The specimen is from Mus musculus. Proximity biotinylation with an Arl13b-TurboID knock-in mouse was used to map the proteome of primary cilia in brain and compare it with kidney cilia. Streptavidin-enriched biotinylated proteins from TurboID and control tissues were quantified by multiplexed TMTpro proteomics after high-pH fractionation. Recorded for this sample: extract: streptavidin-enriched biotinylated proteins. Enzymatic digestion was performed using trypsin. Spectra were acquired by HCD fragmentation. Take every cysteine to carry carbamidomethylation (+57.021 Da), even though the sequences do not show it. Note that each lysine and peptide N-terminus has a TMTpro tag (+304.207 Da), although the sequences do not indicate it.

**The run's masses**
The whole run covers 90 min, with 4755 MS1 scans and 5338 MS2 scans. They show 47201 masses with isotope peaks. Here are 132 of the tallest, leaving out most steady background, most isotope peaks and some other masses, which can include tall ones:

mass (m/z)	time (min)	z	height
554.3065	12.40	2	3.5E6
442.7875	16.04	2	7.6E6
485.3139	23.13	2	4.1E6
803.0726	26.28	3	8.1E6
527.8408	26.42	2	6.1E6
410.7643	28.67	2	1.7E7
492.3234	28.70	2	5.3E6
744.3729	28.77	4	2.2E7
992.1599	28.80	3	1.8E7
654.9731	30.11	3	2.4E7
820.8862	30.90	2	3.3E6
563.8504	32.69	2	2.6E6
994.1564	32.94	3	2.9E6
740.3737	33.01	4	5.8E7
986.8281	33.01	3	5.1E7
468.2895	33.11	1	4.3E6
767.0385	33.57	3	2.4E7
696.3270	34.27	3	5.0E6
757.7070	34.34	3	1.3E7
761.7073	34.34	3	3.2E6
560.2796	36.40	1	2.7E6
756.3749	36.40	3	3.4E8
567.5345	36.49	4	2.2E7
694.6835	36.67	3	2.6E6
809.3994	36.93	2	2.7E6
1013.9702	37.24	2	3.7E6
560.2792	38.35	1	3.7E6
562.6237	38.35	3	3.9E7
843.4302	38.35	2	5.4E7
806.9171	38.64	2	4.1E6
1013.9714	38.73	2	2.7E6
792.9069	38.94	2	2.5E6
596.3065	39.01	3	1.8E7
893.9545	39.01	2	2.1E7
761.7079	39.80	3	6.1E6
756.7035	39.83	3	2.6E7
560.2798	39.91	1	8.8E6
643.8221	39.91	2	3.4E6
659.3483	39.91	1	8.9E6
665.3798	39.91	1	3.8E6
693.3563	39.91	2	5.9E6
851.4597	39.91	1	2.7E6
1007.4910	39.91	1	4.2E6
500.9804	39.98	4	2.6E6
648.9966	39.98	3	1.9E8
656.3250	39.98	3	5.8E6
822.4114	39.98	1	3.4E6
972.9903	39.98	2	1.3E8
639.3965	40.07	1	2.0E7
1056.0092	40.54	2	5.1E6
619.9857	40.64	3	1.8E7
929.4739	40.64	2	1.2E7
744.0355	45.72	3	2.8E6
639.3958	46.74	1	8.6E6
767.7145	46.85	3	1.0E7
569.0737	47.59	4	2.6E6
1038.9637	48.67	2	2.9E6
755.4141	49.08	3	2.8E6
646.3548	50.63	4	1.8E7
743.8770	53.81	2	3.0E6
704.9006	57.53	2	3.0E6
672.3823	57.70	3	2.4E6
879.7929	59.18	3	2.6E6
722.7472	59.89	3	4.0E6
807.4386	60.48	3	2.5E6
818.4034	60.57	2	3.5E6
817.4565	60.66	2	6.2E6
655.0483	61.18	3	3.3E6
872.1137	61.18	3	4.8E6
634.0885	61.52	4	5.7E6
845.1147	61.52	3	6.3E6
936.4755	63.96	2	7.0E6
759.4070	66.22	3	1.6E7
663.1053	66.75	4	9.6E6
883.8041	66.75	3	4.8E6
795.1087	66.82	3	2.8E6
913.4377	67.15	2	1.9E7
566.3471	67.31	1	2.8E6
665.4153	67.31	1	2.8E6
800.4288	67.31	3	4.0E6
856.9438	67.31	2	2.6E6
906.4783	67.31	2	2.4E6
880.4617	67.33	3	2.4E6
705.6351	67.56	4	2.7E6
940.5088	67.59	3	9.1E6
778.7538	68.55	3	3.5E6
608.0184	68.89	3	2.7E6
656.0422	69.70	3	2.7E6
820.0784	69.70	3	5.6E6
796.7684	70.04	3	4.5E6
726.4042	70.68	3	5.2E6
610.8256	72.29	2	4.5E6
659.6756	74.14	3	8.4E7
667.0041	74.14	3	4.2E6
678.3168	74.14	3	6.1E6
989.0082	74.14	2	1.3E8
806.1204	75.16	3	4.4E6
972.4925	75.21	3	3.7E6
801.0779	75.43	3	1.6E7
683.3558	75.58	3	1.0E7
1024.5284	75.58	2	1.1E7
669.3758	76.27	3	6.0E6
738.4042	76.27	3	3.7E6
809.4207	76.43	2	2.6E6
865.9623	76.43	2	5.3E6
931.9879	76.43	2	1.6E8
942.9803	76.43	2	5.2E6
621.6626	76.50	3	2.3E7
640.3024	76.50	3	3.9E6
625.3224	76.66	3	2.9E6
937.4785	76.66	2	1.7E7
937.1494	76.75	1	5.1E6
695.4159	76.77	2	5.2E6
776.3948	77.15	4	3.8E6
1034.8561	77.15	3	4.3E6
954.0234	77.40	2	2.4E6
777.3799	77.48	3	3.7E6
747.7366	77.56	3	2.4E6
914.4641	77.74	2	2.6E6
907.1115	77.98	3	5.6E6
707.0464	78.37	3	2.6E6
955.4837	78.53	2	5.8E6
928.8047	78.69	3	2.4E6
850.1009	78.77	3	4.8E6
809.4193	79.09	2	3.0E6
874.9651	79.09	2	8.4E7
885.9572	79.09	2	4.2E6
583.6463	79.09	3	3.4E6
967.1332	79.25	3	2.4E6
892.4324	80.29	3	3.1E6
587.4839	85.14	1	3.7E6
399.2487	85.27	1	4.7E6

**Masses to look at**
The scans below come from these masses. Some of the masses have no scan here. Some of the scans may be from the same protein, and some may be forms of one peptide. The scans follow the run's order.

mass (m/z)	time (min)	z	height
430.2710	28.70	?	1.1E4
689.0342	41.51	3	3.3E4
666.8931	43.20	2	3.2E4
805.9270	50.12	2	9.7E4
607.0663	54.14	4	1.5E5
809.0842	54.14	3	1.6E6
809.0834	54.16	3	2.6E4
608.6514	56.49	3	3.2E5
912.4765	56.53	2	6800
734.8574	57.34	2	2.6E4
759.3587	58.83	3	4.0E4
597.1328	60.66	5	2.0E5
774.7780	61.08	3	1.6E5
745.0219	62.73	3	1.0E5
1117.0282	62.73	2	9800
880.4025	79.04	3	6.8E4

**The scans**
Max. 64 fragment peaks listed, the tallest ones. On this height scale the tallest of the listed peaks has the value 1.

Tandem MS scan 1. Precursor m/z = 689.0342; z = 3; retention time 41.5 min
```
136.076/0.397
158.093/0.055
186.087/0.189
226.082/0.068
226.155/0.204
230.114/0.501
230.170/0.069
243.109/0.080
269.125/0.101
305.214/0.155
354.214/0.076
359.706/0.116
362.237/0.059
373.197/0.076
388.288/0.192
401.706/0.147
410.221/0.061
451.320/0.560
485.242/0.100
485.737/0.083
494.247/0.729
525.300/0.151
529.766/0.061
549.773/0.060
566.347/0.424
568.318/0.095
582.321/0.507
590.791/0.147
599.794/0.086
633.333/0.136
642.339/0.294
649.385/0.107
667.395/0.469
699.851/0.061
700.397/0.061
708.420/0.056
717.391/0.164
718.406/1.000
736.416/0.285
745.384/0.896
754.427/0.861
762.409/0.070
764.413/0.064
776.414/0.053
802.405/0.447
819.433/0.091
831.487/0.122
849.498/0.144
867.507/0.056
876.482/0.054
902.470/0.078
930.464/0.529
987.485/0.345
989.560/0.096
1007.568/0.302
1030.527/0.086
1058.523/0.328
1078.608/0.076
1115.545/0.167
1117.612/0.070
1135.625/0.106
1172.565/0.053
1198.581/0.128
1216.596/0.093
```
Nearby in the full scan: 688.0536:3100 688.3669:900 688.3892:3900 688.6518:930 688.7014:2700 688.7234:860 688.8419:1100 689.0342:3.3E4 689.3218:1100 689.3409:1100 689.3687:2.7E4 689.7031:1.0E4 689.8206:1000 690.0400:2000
Candidates, best first:
- GYGYGQGAGT[-18.0106]LSTDK, probability 80%
- GYGYGQGAGTLS[-18.0106]TDK, probability 5%
- something else, probability 15%
The peaks do not settle the modification site.
Source protein: Cysteine and glycine-rich protein 1 (Csrp1, P97315)
Interpreted peaks (top candidate):
```
136.076/0.397 = Imm-Y
158.093/0.055 = internal GQ-CO
186.087/0.189 = internal GQ
226.082/0.068 = ?
226.155/0.204 = ?
230.114/0.501 = ?
230.170/0.069 = ?
243.109/0.080 = internal GQG
269.125/0.101 = internal GAGT[-18.0106]
305.214/0.155 = cleaved tag
354.214/0.076 = ?
359.706/0.116 = ?
362.237/0.059 = b1
373.197/0.076 = ?
388.288/0.192 = ?
401.706/0.147 = ?
410.221/0.061 = ?
451.320/0.560 = y1
485.242/0.100 = ?
485.737/0.083 = ?
494.247/0.729 = ?
525.300/0.151 = b2
529.766/0.061 = ?
549.773/0.060 = ?
566.347/0.424 = y2
568.318/0.095 = y9++
582.321/0.507 = b3
590.791/0.147 = ?
599.794/0.086 = ?
633.333/0.136 = ?
642.339/0.294 = ?
649.385/0.107 = y3-H2O
667.395/0.469 = y3
699.851/0.061 = ?
700.397/0.061 = ?
708.420/0.056 = ?
717.391/0.164 = a4
718.406/1.000 = ?
736.416/0.285 = y4-H2O
745.384/0.896 = b4
754.427/0.861 = y4
762.409/0.070 = ?
764.413/0.064 = ?
776.414/0.053 = ?
802.405/0.447 = b5
819.433/0.091 = ?
831.487/0.122 = ?
849.498/0.144 = y5-H2O
867.507/0.056 = y5
876.482/0.054 = ?
902.470/0.078 = a6
930.464/0.529 = b6
987.485/0.345 = b7
989.560/0.096 = y7-H2O
1007.568/0.302 = y7
1030.527/0.086 = a8
1058.523/0.328 = b8
1078.608/0.076 = y8
1115.545/0.167 = b9
1117.612/0.070 = y9-H2O
1135.625/0.106 = y9
1172.565/0.053 = ?
1198.581/0.128 = b10
1216.596/0.093 = ?
```

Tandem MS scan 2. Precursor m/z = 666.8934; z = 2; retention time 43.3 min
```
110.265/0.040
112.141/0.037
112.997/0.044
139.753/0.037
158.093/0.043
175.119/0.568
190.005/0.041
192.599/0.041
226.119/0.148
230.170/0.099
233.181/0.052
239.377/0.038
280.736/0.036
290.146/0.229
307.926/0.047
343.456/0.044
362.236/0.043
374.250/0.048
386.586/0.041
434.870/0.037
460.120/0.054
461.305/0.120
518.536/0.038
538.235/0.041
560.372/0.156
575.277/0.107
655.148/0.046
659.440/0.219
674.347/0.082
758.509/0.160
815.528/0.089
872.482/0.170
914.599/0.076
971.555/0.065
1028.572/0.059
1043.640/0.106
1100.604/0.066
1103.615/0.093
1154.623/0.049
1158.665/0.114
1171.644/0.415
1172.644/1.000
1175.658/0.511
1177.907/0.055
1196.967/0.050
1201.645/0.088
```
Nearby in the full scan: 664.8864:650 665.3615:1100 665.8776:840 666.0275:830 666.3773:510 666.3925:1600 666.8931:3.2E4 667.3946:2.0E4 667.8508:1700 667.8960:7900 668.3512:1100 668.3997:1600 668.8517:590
Candidates, best first:
- GVVVVGVEDR, probability 99%
Source protein: Translational activator of cytochrome c oxidase 1 (Taco1, Q8K0Z7)
Interpreted peaks:
```
110.265/0.040 = ?
112.141/0.037 = ?
112.997/0.044 = ?
139.753/0.037 = ?
158.093/0.043 = y1-NH3
175.119/0.568 = y1
190.005/0.041 = ?
192.599/0.041 = ?
226.119/0.148 = ?
230.170/0.099 = ?
233.181/0.052 = ?
239.377/0.038 = ?
280.736/0.036 = ?
290.146/0.229 = y2
307.926/0.047 = ?
343.456/0.044 = ?
362.236/0.043 = b1
374.250/0.048 = ?
386.586/0.041 = ?
434.870/0.037 = ?
460.120/0.054 = ?
461.305/0.120 = b2
518.536/0.038 = ?
538.235/0.041 = ?
560.372/0.156 = b3
575.277/0.107 = y5
655.148/0.046 = ?
659.440/0.219 = b4
674.347/0.082 = y6
758.509/0.160 = b5
815.528/0.089 = b6
872.482/0.170 = y8
914.599/0.076 = b7
971.555/0.065 = y9
1028.572/0.059 = ?
1043.640/0.106 = b8
1100.604/0.066 = ?
1103.615/0.093 = ?
1154.623/0.049 = ?
1158.665/0.114 = b9
1171.644/0.415 = ?
1172.644/1.000 = ?
1175.658/0.511 = ?
1177.907/0.055 = ?
1196.967/0.050 = ?
1201.645/0.088 = ?
```

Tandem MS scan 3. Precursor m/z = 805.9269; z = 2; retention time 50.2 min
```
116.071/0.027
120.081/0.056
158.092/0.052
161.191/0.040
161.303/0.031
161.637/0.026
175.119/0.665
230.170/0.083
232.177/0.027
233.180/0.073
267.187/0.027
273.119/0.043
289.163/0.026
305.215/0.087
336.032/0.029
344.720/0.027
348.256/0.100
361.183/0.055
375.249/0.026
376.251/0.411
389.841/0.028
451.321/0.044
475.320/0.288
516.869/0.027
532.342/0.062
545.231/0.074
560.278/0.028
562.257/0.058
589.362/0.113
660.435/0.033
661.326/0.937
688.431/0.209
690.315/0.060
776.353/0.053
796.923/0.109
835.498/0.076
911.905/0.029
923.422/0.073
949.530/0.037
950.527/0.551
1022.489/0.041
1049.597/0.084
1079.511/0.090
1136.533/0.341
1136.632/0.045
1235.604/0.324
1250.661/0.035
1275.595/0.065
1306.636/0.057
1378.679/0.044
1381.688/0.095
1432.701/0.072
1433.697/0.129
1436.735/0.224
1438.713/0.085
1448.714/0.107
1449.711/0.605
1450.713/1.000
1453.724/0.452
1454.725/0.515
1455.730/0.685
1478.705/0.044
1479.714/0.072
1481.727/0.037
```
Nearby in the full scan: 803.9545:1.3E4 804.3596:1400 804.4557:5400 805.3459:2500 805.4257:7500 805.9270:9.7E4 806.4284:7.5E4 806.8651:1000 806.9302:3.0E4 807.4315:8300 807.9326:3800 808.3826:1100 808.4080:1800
Candidates, best first:
- AVGGVFDVSNADR, probability 99%
Source protein: Creatine kinase B-type (Ckb, Q04447)
Interpreted peaks:
```
116.071/0.027 = ?
120.081/0.056 = Imm-F
158.092/0.052 = y1-NH3
161.191/0.040 = ?
161.303/0.031 = ?
161.637/0.026 = ?
175.119/0.665 = y1
230.170/0.083 = ?
232.177/0.027 = ?
233.180/0.073 = ?
267.187/0.027 = ?
273.119/0.043 = y2-NH3
289.163/0.026 = ?
305.215/0.087 = cleaved tag
336.032/0.029 = ?
344.720/0.027 = ?
348.256/0.100 = a1
361.183/0.055 = y3
375.249/0.026 = ?
376.251/0.411 = b1
389.841/0.028 = ?
451.321/0.044 = ?
475.320/0.288 = b2
516.869/0.027 = ?
532.342/0.062 = b3
545.231/0.074 = y5-NH3
560.278/0.028 = ?
562.257/0.058 = y5
589.362/0.113 = b4
660.435/0.033 = a5
661.326/0.937 = y6
688.431/0.209 = b5
690.315/0.060 = ?
776.353/0.053 = y7
796.923/0.109 = parent-H2O++
835.498/0.076 = b6
911.905/0.029 = ?
923.422/0.073 = y8
949.530/0.037 = ?
950.527/0.551 = b7
1022.489/0.041 = y9
1049.597/0.084 = b8
1079.511/0.090 = y10
1136.533/0.341 = y11
1136.632/0.045 = b9
1235.604/0.324 = y12
1250.661/0.035 = b10
1275.595/0.065 = ?
1306.636/0.057 = ?
1378.679/0.044 = ?
1381.688/0.095 = ?
1432.701/0.072 = ?
1433.697/0.129 = ?
1436.735/0.224 = b12
1438.713/0.085 = ?
1448.714/0.107 = ?
1449.711/0.605 = ?
1450.713/1.000 = ?
1453.724/0.452 = ?
1454.725/0.515 = ?
1455.730/0.685 = ?
1478.705/0.044 = ?
1479.714/0.072 = ?
1481.727/0.037 = ?
```

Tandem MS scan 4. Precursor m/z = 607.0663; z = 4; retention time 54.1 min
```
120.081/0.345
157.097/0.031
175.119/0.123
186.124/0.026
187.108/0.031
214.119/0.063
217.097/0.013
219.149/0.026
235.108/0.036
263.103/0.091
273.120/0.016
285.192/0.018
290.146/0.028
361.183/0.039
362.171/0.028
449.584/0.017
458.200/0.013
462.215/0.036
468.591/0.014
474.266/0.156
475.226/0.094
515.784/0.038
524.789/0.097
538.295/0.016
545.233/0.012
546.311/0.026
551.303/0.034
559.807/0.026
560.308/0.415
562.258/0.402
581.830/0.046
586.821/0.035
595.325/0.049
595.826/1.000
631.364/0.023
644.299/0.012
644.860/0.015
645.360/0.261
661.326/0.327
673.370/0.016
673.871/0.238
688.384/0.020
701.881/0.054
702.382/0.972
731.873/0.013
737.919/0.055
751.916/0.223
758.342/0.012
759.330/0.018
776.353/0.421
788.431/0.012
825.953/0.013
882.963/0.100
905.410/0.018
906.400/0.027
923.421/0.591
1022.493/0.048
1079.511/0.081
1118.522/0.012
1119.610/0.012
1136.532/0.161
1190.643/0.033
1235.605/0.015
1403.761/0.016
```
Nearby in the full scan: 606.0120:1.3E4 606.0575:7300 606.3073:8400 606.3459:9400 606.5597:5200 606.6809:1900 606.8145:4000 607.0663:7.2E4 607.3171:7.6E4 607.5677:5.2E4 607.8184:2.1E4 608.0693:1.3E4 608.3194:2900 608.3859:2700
Compared with scan 3, the neutral mass is about 814.40 Da heavier. Recurring here: scan 3's y5, y6, y7, y8, y9, y10, y11 and y12. Shifted by that mass: that scan's b1 to 1190.643 (b10 here), b4 to 1403.761 (b13 here).
Candidates, best first:
- RGTGGVDTAAVGGVFDVSNADR, probability 99%
Source protein: Creatine kinase B-type (Ckb, Q04447)
Interpreted peaks:
```
120.081/0.345 = Imm-F
157.097/0.031 = internal GV
175.119/0.123 = y1
186.124/0.026 = ?
187.108/0.031 = internal VS
214.119/0.063 = internal GGV
217.097/0.013 = ?
219.149/0.026 = ?
235.108/0.036 = internal FD-CO
263.103/0.091 = internal FD
273.120/0.016 = y2-NH3
285.192/0.018 = ?
290.146/0.028 = y2
361.183/0.039 = y3
362.171/0.028 = internal VFD
449.584/0.017 = ?
458.200/0.013 = y4-NH3
462.215/0.036 = y8++
468.591/0.014 = ?
474.266/0.156 = b7++
475.226/0.094 = y4
515.784/0.038 = b8-H2O++
524.789/0.097 = b8++
538.295/0.016 = ?
545.233/0.012 = y5-NH3
546.311/0.026 = ?
551.303/0.034 = b9-H2O++
559.807/0.026 = ?
560.308/0.415 = b9++
562.258/0.402 = y5
581.830/0.046 = ?
586.821/0.035 = b10-H2O++
595.325/0.049 = ?
595.826/1.000 = b10++
631.364/0.023 = ?
644.299/0.012 = y6-NH3
644.860/0.015 = ?
645.360/0.261 = b11++
661.326/0.327 = y6
673.370/0.016 = ?
673.871/0.238 = b12++
688.384/0.020 = ?
701.881/0.054 = ?
702.382/0.972 = b13++
731.873/0.013 = ?
737.919/0.055 = ?
751.916/0.223 = b14++
758.342/0.012 = y7-H2O
759.330/0.018 = y7-NH3
776.353/0.421 = y7
788.431/0.012 = ?
825.953/0.013 = ?
882.963/0.100 = b16++
905.410/0.018 = y8-H2O
906.400/0.027 = y8-NH3
923.421/0.591 = y8
1022.493/0.048 = y9
1079.511/0.081 = y10
1118.522/0.012 = y11-H2O
1119.610/0.012 = b9
1136.532/0.161 = y11
1190.643/0.033 = b10
1235.605/0.015 = y12
1403.761/0.016 = b13
```

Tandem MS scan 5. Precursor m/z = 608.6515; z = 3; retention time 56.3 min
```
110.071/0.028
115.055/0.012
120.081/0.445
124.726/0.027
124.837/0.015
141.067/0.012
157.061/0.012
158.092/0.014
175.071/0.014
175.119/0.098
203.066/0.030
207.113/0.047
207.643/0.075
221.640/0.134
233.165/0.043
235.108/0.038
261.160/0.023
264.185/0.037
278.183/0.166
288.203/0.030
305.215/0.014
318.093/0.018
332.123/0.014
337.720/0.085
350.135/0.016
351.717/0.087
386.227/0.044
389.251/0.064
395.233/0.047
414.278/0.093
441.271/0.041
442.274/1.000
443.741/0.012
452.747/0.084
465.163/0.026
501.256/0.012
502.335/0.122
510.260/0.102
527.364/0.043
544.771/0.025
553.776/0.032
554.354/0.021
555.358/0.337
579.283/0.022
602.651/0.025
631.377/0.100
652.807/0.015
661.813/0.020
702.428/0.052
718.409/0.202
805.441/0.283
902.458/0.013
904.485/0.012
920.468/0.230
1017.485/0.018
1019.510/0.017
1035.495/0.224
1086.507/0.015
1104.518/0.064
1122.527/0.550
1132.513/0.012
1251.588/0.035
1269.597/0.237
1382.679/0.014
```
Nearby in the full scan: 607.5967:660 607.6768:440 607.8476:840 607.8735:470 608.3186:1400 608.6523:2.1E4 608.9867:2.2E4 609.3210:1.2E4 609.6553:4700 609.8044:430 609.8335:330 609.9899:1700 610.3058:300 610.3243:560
Candidates, best first:
- HIFSDDSSELTIR, probability 99%
Source protein: Neural cell adhesion molecule 1 (Ncam1, P13595)
Interpreted peaks:
```
110.071/0.028 = Imm-H
115.055/0.012 = ?
120.081/0.445 = Imm-F
124.726/0.027 = ?
124.837/0.015 = ?
141.067/0.012 = ?
157.061/0.012 = internal SS-H2O
158.092/0.014 = y1-NH3
175.071/0.014 = internal SS
175.119/0.098 = y1
203.066/0.030 = internal SD
207.113/0.047 = internal FS-CO
207.643/0.075 = ?
221.640/0.134 = b1++
233.165/0.043 = internal IF-CO
235.108/0.038 = internal FS
261.160/0.023 = internal IF
264.185/0.037 = ?
278.183/0.166 = b2++
288.203/0.030 = y2
305.215/0.014 = cleaved tag
318.093/0.018 = internal SDD
332.123/0.014 = internal FSD-H2O
337.720/0.085 = ?
350.135/0.016 = internal FSD
351.717/0.087 = b3++
386.227/0.044 = b4-H2O++
389.251/0.064 = y3
395.233/0.047 = b4++
414.278/0.093 = a1
441.271/0.041 = ?
442.274/1.000 = b1
443.741/0.012 = b5-H2O++
452.747/0.084 = b5++
465.163/0.026 = internal FSDD
501.256/0.012 = b6-H2O++
502.335/0.122 = y4
510.260/0.102 = b6++
527.364/0.043 = a2
544.771/0.025 = b7-H2O++
553.776/0.032 = b7++
554.354/0.021 = ?
555.358/0.337 = b2
579.283/0.022 = ?
602.651/0.025 = parent-H2O+++
631.377/0.100 = y5
652.807/0.015 = b9-H2O++
661.813/0.020 = b9++
702.428/0.052 = b3
718.409/0.202 = y6
805.441/0.283 = y7
902.458/0.013 = y8-H2O
904.485/0.012 = b5
920.468/0.230 = y8
1017.485/0.018 = y9-H2O
1019.510/0.017 = b6
1035.495/0.224 = y9
1086.507/0.015 = ?
1104.518/0.064 = y10-H2O
1122.527/0.550 = y10
1132.513/0.012 = ?
1251.588/0.035 = y11-H2O
1269.597/0.237 = y11
1382.679/0.014 = y12
```

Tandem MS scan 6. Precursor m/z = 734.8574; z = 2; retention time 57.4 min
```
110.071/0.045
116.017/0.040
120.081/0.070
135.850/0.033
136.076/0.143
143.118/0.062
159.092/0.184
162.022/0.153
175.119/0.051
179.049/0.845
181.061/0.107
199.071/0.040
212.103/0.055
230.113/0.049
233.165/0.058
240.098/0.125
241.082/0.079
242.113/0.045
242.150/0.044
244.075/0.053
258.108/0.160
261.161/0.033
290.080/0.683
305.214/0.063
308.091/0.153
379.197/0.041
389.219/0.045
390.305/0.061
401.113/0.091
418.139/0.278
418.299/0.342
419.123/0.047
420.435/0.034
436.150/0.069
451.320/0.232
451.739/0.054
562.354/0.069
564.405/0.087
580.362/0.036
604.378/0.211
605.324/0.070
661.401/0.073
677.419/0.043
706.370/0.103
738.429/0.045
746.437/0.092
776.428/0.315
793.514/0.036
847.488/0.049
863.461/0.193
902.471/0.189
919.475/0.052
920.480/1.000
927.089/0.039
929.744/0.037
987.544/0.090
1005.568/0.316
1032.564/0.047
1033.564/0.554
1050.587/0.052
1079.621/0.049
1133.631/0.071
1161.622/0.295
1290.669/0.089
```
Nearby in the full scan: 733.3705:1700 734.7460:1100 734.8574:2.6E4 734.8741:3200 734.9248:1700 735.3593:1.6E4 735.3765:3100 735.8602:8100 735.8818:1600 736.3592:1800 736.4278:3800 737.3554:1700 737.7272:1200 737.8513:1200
Candidates, best first:
- LWGDSGIQEC, probability 99%
Source protein: Guanine nucleotide-binding protein G(o) subunit alpha (Gnao1, P18872)
Interpreted peaks:
```
110.071/0.045 = ?
116.017/0.040 = ?
120.081/0.070 = ?
135.850/0.033 = ?
136.076/0.143 = ?
143.118/0.062 = ?
159.092/0.184 = Imm-W
162.022/0.153 = ?
175.119/0.051 = ?
179.049/0.845 = y1
181.061/0.107 = ?
199.071/0.040 = ?
212.103/0.055 = ?
230.113/0.049 = internal QE-CO
233.165/0.058 = ?
240.098/0.125 = internal QE-H2O
241.082/0.079 = ?
242.113/0.045 = ?
242.150/0.044 = internal IQ
244.075/0.053 = ?
258.108/0.160 = internal QE
261.161/0.033 = ?
290.080/0.683 = y2-H2O
305.214/0.063 = cleaved tag
308.091/0.153 = y2
379.197/0.041 = ?
389.219/0.045 = ?
390.305/0.061 = a1
401.113/0.091 = ?
418.139/0.278 = y3-H2O
418.299/0.342 = b1
419.123/0.047 = y3-NH3
420.435/0.034 = ?
436.150/0.069 = y3
451.320/0.232 = ?
451.739/0.054 = ?
562.354/0.069 = ?
564.405/0.087 = ?
580.362/0.036 = ?
604.378/0.211 = b2
605.324/0.070 = ?
661.401/0.073 = b3
677.419/0.043 = ?
706.370/0.103 = ?
738.429/0.045 = ?
746.437/0.092 = ?
776.428/0.315 = b4
793.514/0.036 = ?
847.488/0.049 = ?
863.461/0.193 = b5
902.471/0.189 = b6-H2O
919.475/0.052 = ?
920.480/1.000 = b6
927.089/0.039 = ?
929.744/0.037 = ?
987.544/0.090 = ?
1005.568/0.316 = a7
1032.564/0.047 = ?
1033.564/0.554 = b7
1050.587/0.052 = ?
1079.621/0.049 = ?
1133.631/0.071 = a8
1161.622/0.295 = b8
1290.669/0.089 = b9
```

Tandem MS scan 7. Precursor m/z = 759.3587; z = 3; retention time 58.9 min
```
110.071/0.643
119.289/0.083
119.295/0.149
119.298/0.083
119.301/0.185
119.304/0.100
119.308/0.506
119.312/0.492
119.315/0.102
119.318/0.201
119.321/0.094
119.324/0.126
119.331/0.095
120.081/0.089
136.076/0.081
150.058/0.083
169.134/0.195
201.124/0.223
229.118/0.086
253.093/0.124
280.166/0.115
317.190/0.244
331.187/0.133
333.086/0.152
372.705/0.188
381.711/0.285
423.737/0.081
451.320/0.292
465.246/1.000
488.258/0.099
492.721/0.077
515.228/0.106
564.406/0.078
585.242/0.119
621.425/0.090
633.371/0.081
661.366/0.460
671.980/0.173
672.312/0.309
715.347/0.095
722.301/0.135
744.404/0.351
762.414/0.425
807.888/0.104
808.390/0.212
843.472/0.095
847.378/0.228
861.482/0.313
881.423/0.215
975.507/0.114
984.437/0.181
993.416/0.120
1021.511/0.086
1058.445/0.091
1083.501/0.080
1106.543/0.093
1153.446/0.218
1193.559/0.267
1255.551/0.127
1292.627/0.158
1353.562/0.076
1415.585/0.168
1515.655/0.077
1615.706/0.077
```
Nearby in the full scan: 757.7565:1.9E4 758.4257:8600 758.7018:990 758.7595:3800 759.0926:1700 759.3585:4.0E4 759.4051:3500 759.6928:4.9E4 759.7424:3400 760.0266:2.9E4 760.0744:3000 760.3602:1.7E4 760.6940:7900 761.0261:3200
Candidates, best first:
- CPVTVCGDVHGQFHDLM, probability 99%
Source protein: Serine/threonine-protein phosphatase 2A catalytic subunit alpha isoform (Ppp2ca, P63330) (or a close relative)
Interpreted peaks:
```
110.071/0.643 = Imm-H
119.289/0.083 = ?
119.295/0.149 = ?
119.298/0.083 = ?
119.301/0.185 = ?
119.304/0.100 = ?
119.308/0.506 = ?
119.312/0.492 = ?
119.315/0.102 = ?
119.318/0.201 = ?
119.321/0.094 = ?
119.324/0.126 = ?
119.331/0.095 = ?
120.081/0.089 = Imm-F
136.076/0.081 = ?
150.058/0.083 = y1
169.134/0.195 = ?
201.124/0.223 = internal VT
229.118/0.086 = internal DL
253.093/0.124 = internal HD
280.166/0.115 = ?
317.190/0.244 = ?
331.187/0.133 = ?
333.086/0.152 = internal CGD
372.705/0.188 = ?
381.711/0.285 = ?
423.737/0.081 = ?
451.320/0.292 = ?
465.246/1.000 = b1
488.258/0.099 = ?
492.721/0.077 = y8++
515.228/0.106 = y4
564.406/0.078 = ?
585.242/0.119 = ?
621.425/0.090 = ?
633.371/0.081 = a3
661.366/0.460 = b3
671.980/0.173 = ?
672.312/0.309 = ?
715.347/0.095 = b10++
722.301/0.135 = ?
744.404/0.351 = b4-H2O
762.414/0.425 = b4
807.888/0.104 = b12++
808.390/0.212 = ?
843.472/0.095 = b5-H2O
847.378/0.228 = y7
861.482/0.313 = b5
881.423/0.215 = b13++
975.507/0.114 = ?
984.437/0.181 = y8
993.416/0.120 = ?
1021.511/0.086 = b6
1058.445/0.091 = ?
1083.501/0.080 = y9
1106.543/0.093 = ?
1153.446/0.218 = ?
1193.559/0.267 = b8
1255.551/0.127 = y11
1292.627/0.158 = b9
1353.562/0.076 = ?
1415.585/0.168 = y12
1515.655/0.077 = ?
1615.706/0.077 = y14
```

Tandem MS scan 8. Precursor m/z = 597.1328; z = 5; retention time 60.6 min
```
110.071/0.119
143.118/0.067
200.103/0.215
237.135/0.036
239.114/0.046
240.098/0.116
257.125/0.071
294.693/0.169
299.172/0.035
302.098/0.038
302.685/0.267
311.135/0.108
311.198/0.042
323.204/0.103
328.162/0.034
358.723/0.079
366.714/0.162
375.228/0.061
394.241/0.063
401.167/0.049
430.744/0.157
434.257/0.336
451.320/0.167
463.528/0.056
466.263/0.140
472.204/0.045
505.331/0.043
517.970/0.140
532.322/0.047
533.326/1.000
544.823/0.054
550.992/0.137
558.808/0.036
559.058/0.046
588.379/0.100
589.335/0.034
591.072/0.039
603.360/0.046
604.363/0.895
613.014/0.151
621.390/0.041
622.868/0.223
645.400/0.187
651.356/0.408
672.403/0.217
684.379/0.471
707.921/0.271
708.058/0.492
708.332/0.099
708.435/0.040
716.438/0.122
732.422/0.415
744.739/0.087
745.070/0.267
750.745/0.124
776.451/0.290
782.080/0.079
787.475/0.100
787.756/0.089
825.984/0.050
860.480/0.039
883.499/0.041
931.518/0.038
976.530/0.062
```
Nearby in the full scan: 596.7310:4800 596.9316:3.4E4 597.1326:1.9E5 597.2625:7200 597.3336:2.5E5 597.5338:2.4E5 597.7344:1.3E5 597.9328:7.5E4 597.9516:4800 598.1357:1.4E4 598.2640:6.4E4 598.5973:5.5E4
Candidates, best first:
- EVAQQAVDADVHAVGVSTLAAGHK, probability 99%
Source protein: Methylmalonyl-CoA mutase, mitochondrial (Mmut, P16332)
Interpreted peaks:
```
110.071/0.119 = Imm-H
143.118/0.067 = ?
200.103/0.215 = internal AQ
237.135/0.036 = internal VH
239.114/0.046 = ?
240.098/0.116 = ?
257.125/0.071 = internal QQ
294.693/0.169 = y2++
299.172/0.035 = internal VAQ
302.098/0.038 = internal DAD
302.685/0.267 = ?
311.135/0.108 = ?
311.198/0.042 = ?
323.204/0.103 = y3++
328.162/0.034 = internal AQQ
358.723/0.079 = y4++
366.714/0.162 = ?
375.228/0.061 = ?
394.241/0.063 = y5++
401.167/0.049 = internal VDAD
430.744/0.157 = ?
434.257/0.336 = b1
451.320/0.167 = y1
463.528/0.056 = ?
466.263/0.140 = ?
472.204/0.045 = ?
505.331/0.043 = a2
517.970/0.140 = y13+++
532.322/0.047 = ?
533.326/1.000 = b2
544.823/0.054 = y8++
550.992/0.137 = y14+++
558.808/0.036 = ?
559.058/0.046 = ?
588.379/0.100 = y2
589.335/0.034 = y15+++
591.072/0.039 = ?
603.360/0.046 = ?
604.363/0.895 = b3
613.014/0.151 = y16+++
621.390/0.041 = ?
622.868/0.223 = y10++
645.400/0.187 = y3
651.356/0.408 = y17+++
672.403/0.217 = y11++
684.379/0.471 = y18+++
707.921/0.271 = y12++
708.058/0.492 = y19+++
708.332/0.099 = ?
708.435/0.040 = ?
716.438/0.122 = y4
732.422/0.415 = b4
744.739/0.087 = ?
745.070/0.267 = ?
750.745/0.124 = y20+++
776.451/0.290 = y13++
782.080/0.079 = ?
787.475/0.100 = y5
787.756/0.089 = ?
825.984/0.050 = y14++
860.480/0.039 = b5
883.499/0.041 = y15++
931.518/0.038 = b6
976.530/0.062 = y17++
```

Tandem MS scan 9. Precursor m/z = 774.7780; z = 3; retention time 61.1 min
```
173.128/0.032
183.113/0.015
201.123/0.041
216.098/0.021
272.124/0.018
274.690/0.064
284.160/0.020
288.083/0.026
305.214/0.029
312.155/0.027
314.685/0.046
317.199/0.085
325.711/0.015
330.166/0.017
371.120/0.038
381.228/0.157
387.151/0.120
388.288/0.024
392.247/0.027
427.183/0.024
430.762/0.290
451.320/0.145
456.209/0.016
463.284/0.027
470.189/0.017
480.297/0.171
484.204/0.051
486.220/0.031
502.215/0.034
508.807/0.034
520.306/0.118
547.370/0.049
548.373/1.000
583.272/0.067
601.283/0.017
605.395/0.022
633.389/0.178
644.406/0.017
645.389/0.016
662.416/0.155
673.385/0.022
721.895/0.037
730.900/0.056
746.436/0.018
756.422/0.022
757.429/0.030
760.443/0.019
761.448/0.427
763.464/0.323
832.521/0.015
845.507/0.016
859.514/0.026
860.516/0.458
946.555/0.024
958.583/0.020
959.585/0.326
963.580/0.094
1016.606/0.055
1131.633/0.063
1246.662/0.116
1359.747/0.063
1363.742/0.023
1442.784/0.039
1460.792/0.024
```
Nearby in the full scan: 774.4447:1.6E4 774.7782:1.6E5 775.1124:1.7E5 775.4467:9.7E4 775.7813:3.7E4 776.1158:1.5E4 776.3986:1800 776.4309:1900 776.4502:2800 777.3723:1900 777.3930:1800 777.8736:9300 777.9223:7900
Candidates, best first:
- SAGIQVVGDDLTVTNPK, probability 99%
Source protein: Alpha-enolase (Eno1, P17182)
Interpreted peaks:
```
173.128/0.032 = internal TV-CO
183.113/0.015 = internal TV-H2O
201.123/0.041 = internal TV
216.098/0.021 = internal TN
272.124/0.018 = internal VGD
274.690/0.064 = y2++
284.160/0.020 = ?
288.083/0.026 = internal GDD
305.214/0.029 = cleaved tag
312.155/0.027 = internal DLT-H2O
314.685/0.046 = ?
317.199/0.085 = ?
325.711/0.015 = ?
330.166/0.017 = internal DLT
371.120/0.038 = ?
381.228/0.157 = ?
387.151/0.120 = internal VGDD
388.288/0.024 = ?
392.247/0.027 = b1
427.183/0.024 = ?
430.762/0.290 = ?
451.320/0.145 = y1
456.209/0.016 = ?
463.284/0.027 = b2
470.189/0.017 = ?
480.297/0.171 = ?
484.204/0.051 = ?
486.220/0.031 = ?
502.215/0.034 = ?
508.807/0.034 = ?
520.306/0.118 = b3
547.370/0.049 = ?
548.373/1.000 = y2
583.272/0.067 = ?
601.283/0.017 = ?
605.395/0.022 = a4
633.389/0.178 = b4
644.406/0.017 = y3-H2O
645.389/0.016 = y3-NH3
662.416/0.155 = y3
673.385/0.022 = ?
721.895/0.037 = ?
730.900/0.056 = ?
746.436/0.018 = y4-NH3
756.422/0.022 = ?
757.429/0.030 = ?
760.443/0.019 = ?
761.448/0.427 = b5
763.464/0.323 = y4
832.521/0.015 = a6
845.507/0.016 = y5-NH3
859.514/0.026 = ?
860.516/0.458 = b6
946.555/0.024 = y6-NH3
958.583/0.020 = ?
959.585/0.326 = b7
963.580/0.094 = y6
1016.606/0.055 = b8
1131.633/0.063 = b9
1246.662/0.116 = b10
1359.747/0.063 = b11
1363.742/0.023 = y10
1442.784/0.039 = b12-H2O
1460.792/0.024 = b12
```

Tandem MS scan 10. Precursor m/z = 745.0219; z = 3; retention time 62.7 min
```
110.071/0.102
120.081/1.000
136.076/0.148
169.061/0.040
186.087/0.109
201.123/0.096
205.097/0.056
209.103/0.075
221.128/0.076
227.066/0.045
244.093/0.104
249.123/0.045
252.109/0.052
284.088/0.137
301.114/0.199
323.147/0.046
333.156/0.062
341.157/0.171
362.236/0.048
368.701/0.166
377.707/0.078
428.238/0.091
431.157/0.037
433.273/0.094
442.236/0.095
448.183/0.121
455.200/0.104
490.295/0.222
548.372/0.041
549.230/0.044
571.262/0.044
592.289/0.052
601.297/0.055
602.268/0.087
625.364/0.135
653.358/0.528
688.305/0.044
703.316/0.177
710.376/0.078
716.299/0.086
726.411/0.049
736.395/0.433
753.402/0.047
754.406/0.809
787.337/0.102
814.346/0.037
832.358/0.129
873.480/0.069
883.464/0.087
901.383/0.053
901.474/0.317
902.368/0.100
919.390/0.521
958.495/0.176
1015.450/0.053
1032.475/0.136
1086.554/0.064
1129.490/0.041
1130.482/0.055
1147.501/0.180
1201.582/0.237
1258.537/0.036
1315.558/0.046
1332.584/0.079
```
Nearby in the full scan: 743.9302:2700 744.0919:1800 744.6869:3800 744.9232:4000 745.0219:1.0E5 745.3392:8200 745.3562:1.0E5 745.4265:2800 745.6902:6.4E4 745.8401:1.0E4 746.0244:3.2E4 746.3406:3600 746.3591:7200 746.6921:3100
Candidates, best first:
- GAGYTFGQDISETFNHAN, probability 99%
Source protein: Serine/threonine-protein phosphatase 2A catalytic subunit alpha isoform (Ppp2ca, P63330) (or a close relative)
Interpreted peaks:
```
110.071/0.102 = Imm-H
120.081/1.000 = Imm-F
136.076/0.148 = Imm-Y
169.061/0.040 = ?
186.087/0.109 = y2-H2O
201.123/0.096 = internal IS
205.097/0.056 = internal FG
209.103/0.075 = internal HA
221.128/0.076 = internal TF-CO
227.066/0.045 = ?
244.093/0.104 = internal QD
249.123/0.045 = internal TF
252.109/0.052 = internal NH
284.088/0.137 = ?
301.114/0.199 = internal GQD
323.147/0.046 = y3-H2O
333.156/0.062 = internal FGQ
341.157/0.171 = y3
362.236/0.048 = b1
368.701/0.166 = ?
377.707/0.078 = ?
428.238/0.091 = ?
431.157/0.037 = ?
433.273/0.094 = b2
442.236/0.095 = ?
448.183/0.121 = internal FGQD
455.200/0.104 = y4
490.295/0.222 = b3
548.372/0.041 = ?
549.230/0.044 = ?
571.262/0.044 = ?
592.289/0.052 = ?
601.297/0.055 = ?
602.268/0.087 = y5
625.364/0.135 = a4
653.358/0.528 = b4
688.305/0.044 = ?
703.316/0.177 = y6
710.376/0.078 = ?
716.299/0.086 = ?
726.411/0.049 = a5
736.395/0.433 = b5-H2O
753.402/0.047 = ?
754.406/0.809 = b5
787.337/0.102 = ?
814.346/0.037 = y7-H2O
832.358/0.129 = y7
873.480/0.069 = a6
883.464/0.087 = b6-H2O
901.383/0.053 = y8-H2O
901.474/0.317 = b6
902.368/0.100 = y8-NH3
919.390/0.521 = y8
958.495/0.176 = b7
1015.450/0.053 = y9-NH3
1032.475/0.136 = y9
1086.554/0.064 = b8
1129.490/0.041 = y10-H2O
1130.482/0.055 = y10-NH3
1147.501/0.180 = y10
1201.582/0.237 = b9
1258.537/0.036 = y11-NH3
1315.558/0.046 = y12-NH3
1332.584/0.079 = y12
```

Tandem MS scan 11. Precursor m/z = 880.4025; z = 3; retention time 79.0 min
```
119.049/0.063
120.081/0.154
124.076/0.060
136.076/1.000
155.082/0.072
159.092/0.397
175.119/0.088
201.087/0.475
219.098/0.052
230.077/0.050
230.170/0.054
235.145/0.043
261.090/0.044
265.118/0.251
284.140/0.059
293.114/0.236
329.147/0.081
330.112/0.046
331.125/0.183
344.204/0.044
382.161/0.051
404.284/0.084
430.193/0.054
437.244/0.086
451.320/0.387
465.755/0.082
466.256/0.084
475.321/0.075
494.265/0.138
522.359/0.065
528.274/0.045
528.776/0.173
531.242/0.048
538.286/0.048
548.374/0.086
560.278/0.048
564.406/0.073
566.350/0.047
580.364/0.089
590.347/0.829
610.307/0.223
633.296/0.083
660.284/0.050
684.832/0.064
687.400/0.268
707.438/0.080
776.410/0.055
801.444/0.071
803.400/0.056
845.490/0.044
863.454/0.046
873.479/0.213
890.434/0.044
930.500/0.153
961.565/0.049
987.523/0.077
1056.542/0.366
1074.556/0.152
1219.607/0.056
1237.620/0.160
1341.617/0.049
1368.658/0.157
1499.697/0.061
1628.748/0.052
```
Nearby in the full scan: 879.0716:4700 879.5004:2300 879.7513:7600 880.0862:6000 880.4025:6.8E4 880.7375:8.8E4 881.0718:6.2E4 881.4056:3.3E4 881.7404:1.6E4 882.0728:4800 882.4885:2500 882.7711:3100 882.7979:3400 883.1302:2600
Candidates, best first:
- VADPWGGSYMMESLTNDVYEA, probability 99%
Source protein: Methylmalonyl-CoA mutase, mitochondrial (Mmut, P16332)
Interpreted peaks:
```
119.049/0.063 = ?
120.081/0.154 = ?
124.076/0.060 = ?
136.076/1.000 = Imm-Y
155.082/0.072 = ?
159.092/0.397 = Imm-W
175.119/0.088 = ?
201.087/0.475 = y2-H2O
219.098/0.052 = y2
230.077/0.050 = internal ND
230.170/0.054 = ?
235.145/0.043 = ?
261.090/0.044 = internal ME
265.118/0.251 = internal YE-CO
284.140/0.059 = internal PW
293.114/0.236 = internal YE
329.147/0.081 = internal NDV
330.112/0.046 = ?
331.125/0.183 = internal TND
344.204/0.044 = ?
382.161/0.051 = y3
404.284/0.084 = b1
430.193/0.054 = internal TNDV
437.244/0.086 = ?
451.320/0.387 = ?
465.755/0.082 = ?
466.256/0.084 = ?
475.321/0.075 = b2
494.265/0.138 = ?
522.359/0.065 = ?
528.274/0.045 = ?
528.776/0.173 = ?
531.242/0.048 = ?
538.286/0.048 = ?
548.374/0.086 = ?
560.278/0.048 = ?
564.406/0.073 = ?
566.350/0.047 = ?
580.364/0.089 = ?
590.347/0.829 = b3
610.307/0.223 = ?
633.296/0.083 = ?
660.284/0.050 = ?
684.832/0.064 = ?
687.400/0.268 = b4
707.438/0.080 = ?
776.410/0.055 = ?
801.444/0.071 = ?
803.400/0.056 = ?
845.490/0.044 = a5
863.454/0.046 = ?
873.479/0.213 = b5
890.434/0.044 = ?
930.500/0.153 = b6
961.565/0.049 = ?
987.523/0.077 = b7
1056.542/0.366 = b8-H2O
1074.556/0.152 = b8
1219.607/0.056 = b9-H2O
1237.620/0.160 = b9
1341.617/0.049 = ?
1368.658/0.157 = b10
1499.697/0.061 = b11
1628.748/0.052 = b12
```

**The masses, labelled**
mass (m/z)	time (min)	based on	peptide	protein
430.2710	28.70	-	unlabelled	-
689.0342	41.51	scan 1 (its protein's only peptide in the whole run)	GYGYGQGAGT[-18.0106]LSTDK (site uncertain)	Csrp1 (rests on one peptide)
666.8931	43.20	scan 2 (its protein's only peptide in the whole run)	GVVVVGVEDR	Taco1 (rests on one peptide)
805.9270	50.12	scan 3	AVGGVFDVSNADR	Ckb
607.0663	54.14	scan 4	RGTGGVDTAAVGGVFDVSNADR	Ckb
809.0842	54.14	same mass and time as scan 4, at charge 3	RGTGGVDTAAVGGVFDVSNADR	Ckb
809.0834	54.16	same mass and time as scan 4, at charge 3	RGTGGVDTAAVGGVFDVSNADR	Ckb
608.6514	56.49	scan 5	HIFSDDSSELTIR	Ncam1
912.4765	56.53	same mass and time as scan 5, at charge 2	HIFSDDSSELTIR	Ncam1
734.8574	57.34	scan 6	LWGDSGIQEC	Gnao1
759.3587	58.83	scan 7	CPVTVCGDVHGQFHDLM	Ppp2ca (or a close relative)
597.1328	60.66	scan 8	EVAQQAVDADVHAVGVSTLAAGHK	Mmut
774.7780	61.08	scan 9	SAGIQVVGDDLTVTNPK	Eno1
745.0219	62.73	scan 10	GAGYTFGQDISETFNHAN	Ppp2ca (or a close relative)
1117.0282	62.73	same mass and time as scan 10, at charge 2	GAGYTFGQDISETFNHAN	Ppp2ca (or a close relative)
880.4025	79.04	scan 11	VADPWGGSYMMESLTNDVYEA	Mmut

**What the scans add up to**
- Scans 3 and 4: 2 peptides of Creatine kinase B-type (Ckb, Q04447). These scans cover residues 320-341 of its 381 residues.
- Scans 7 and 10: 2 peptides of Serine/threonine-protein phosphatase 2A catalytic subunit alpha isoform (Ppp2ca, P63330). These scans cover residues 50-66 and 215-232 of its 309 residues. Each could also come from a close relative.
- Scans 8 and 11: 2 peptides of Methylmalonyl-CoA mutase, mitochondrial (Mmut, P16332). These scans cover residues 419-439 and 654-677 of its 748 residues.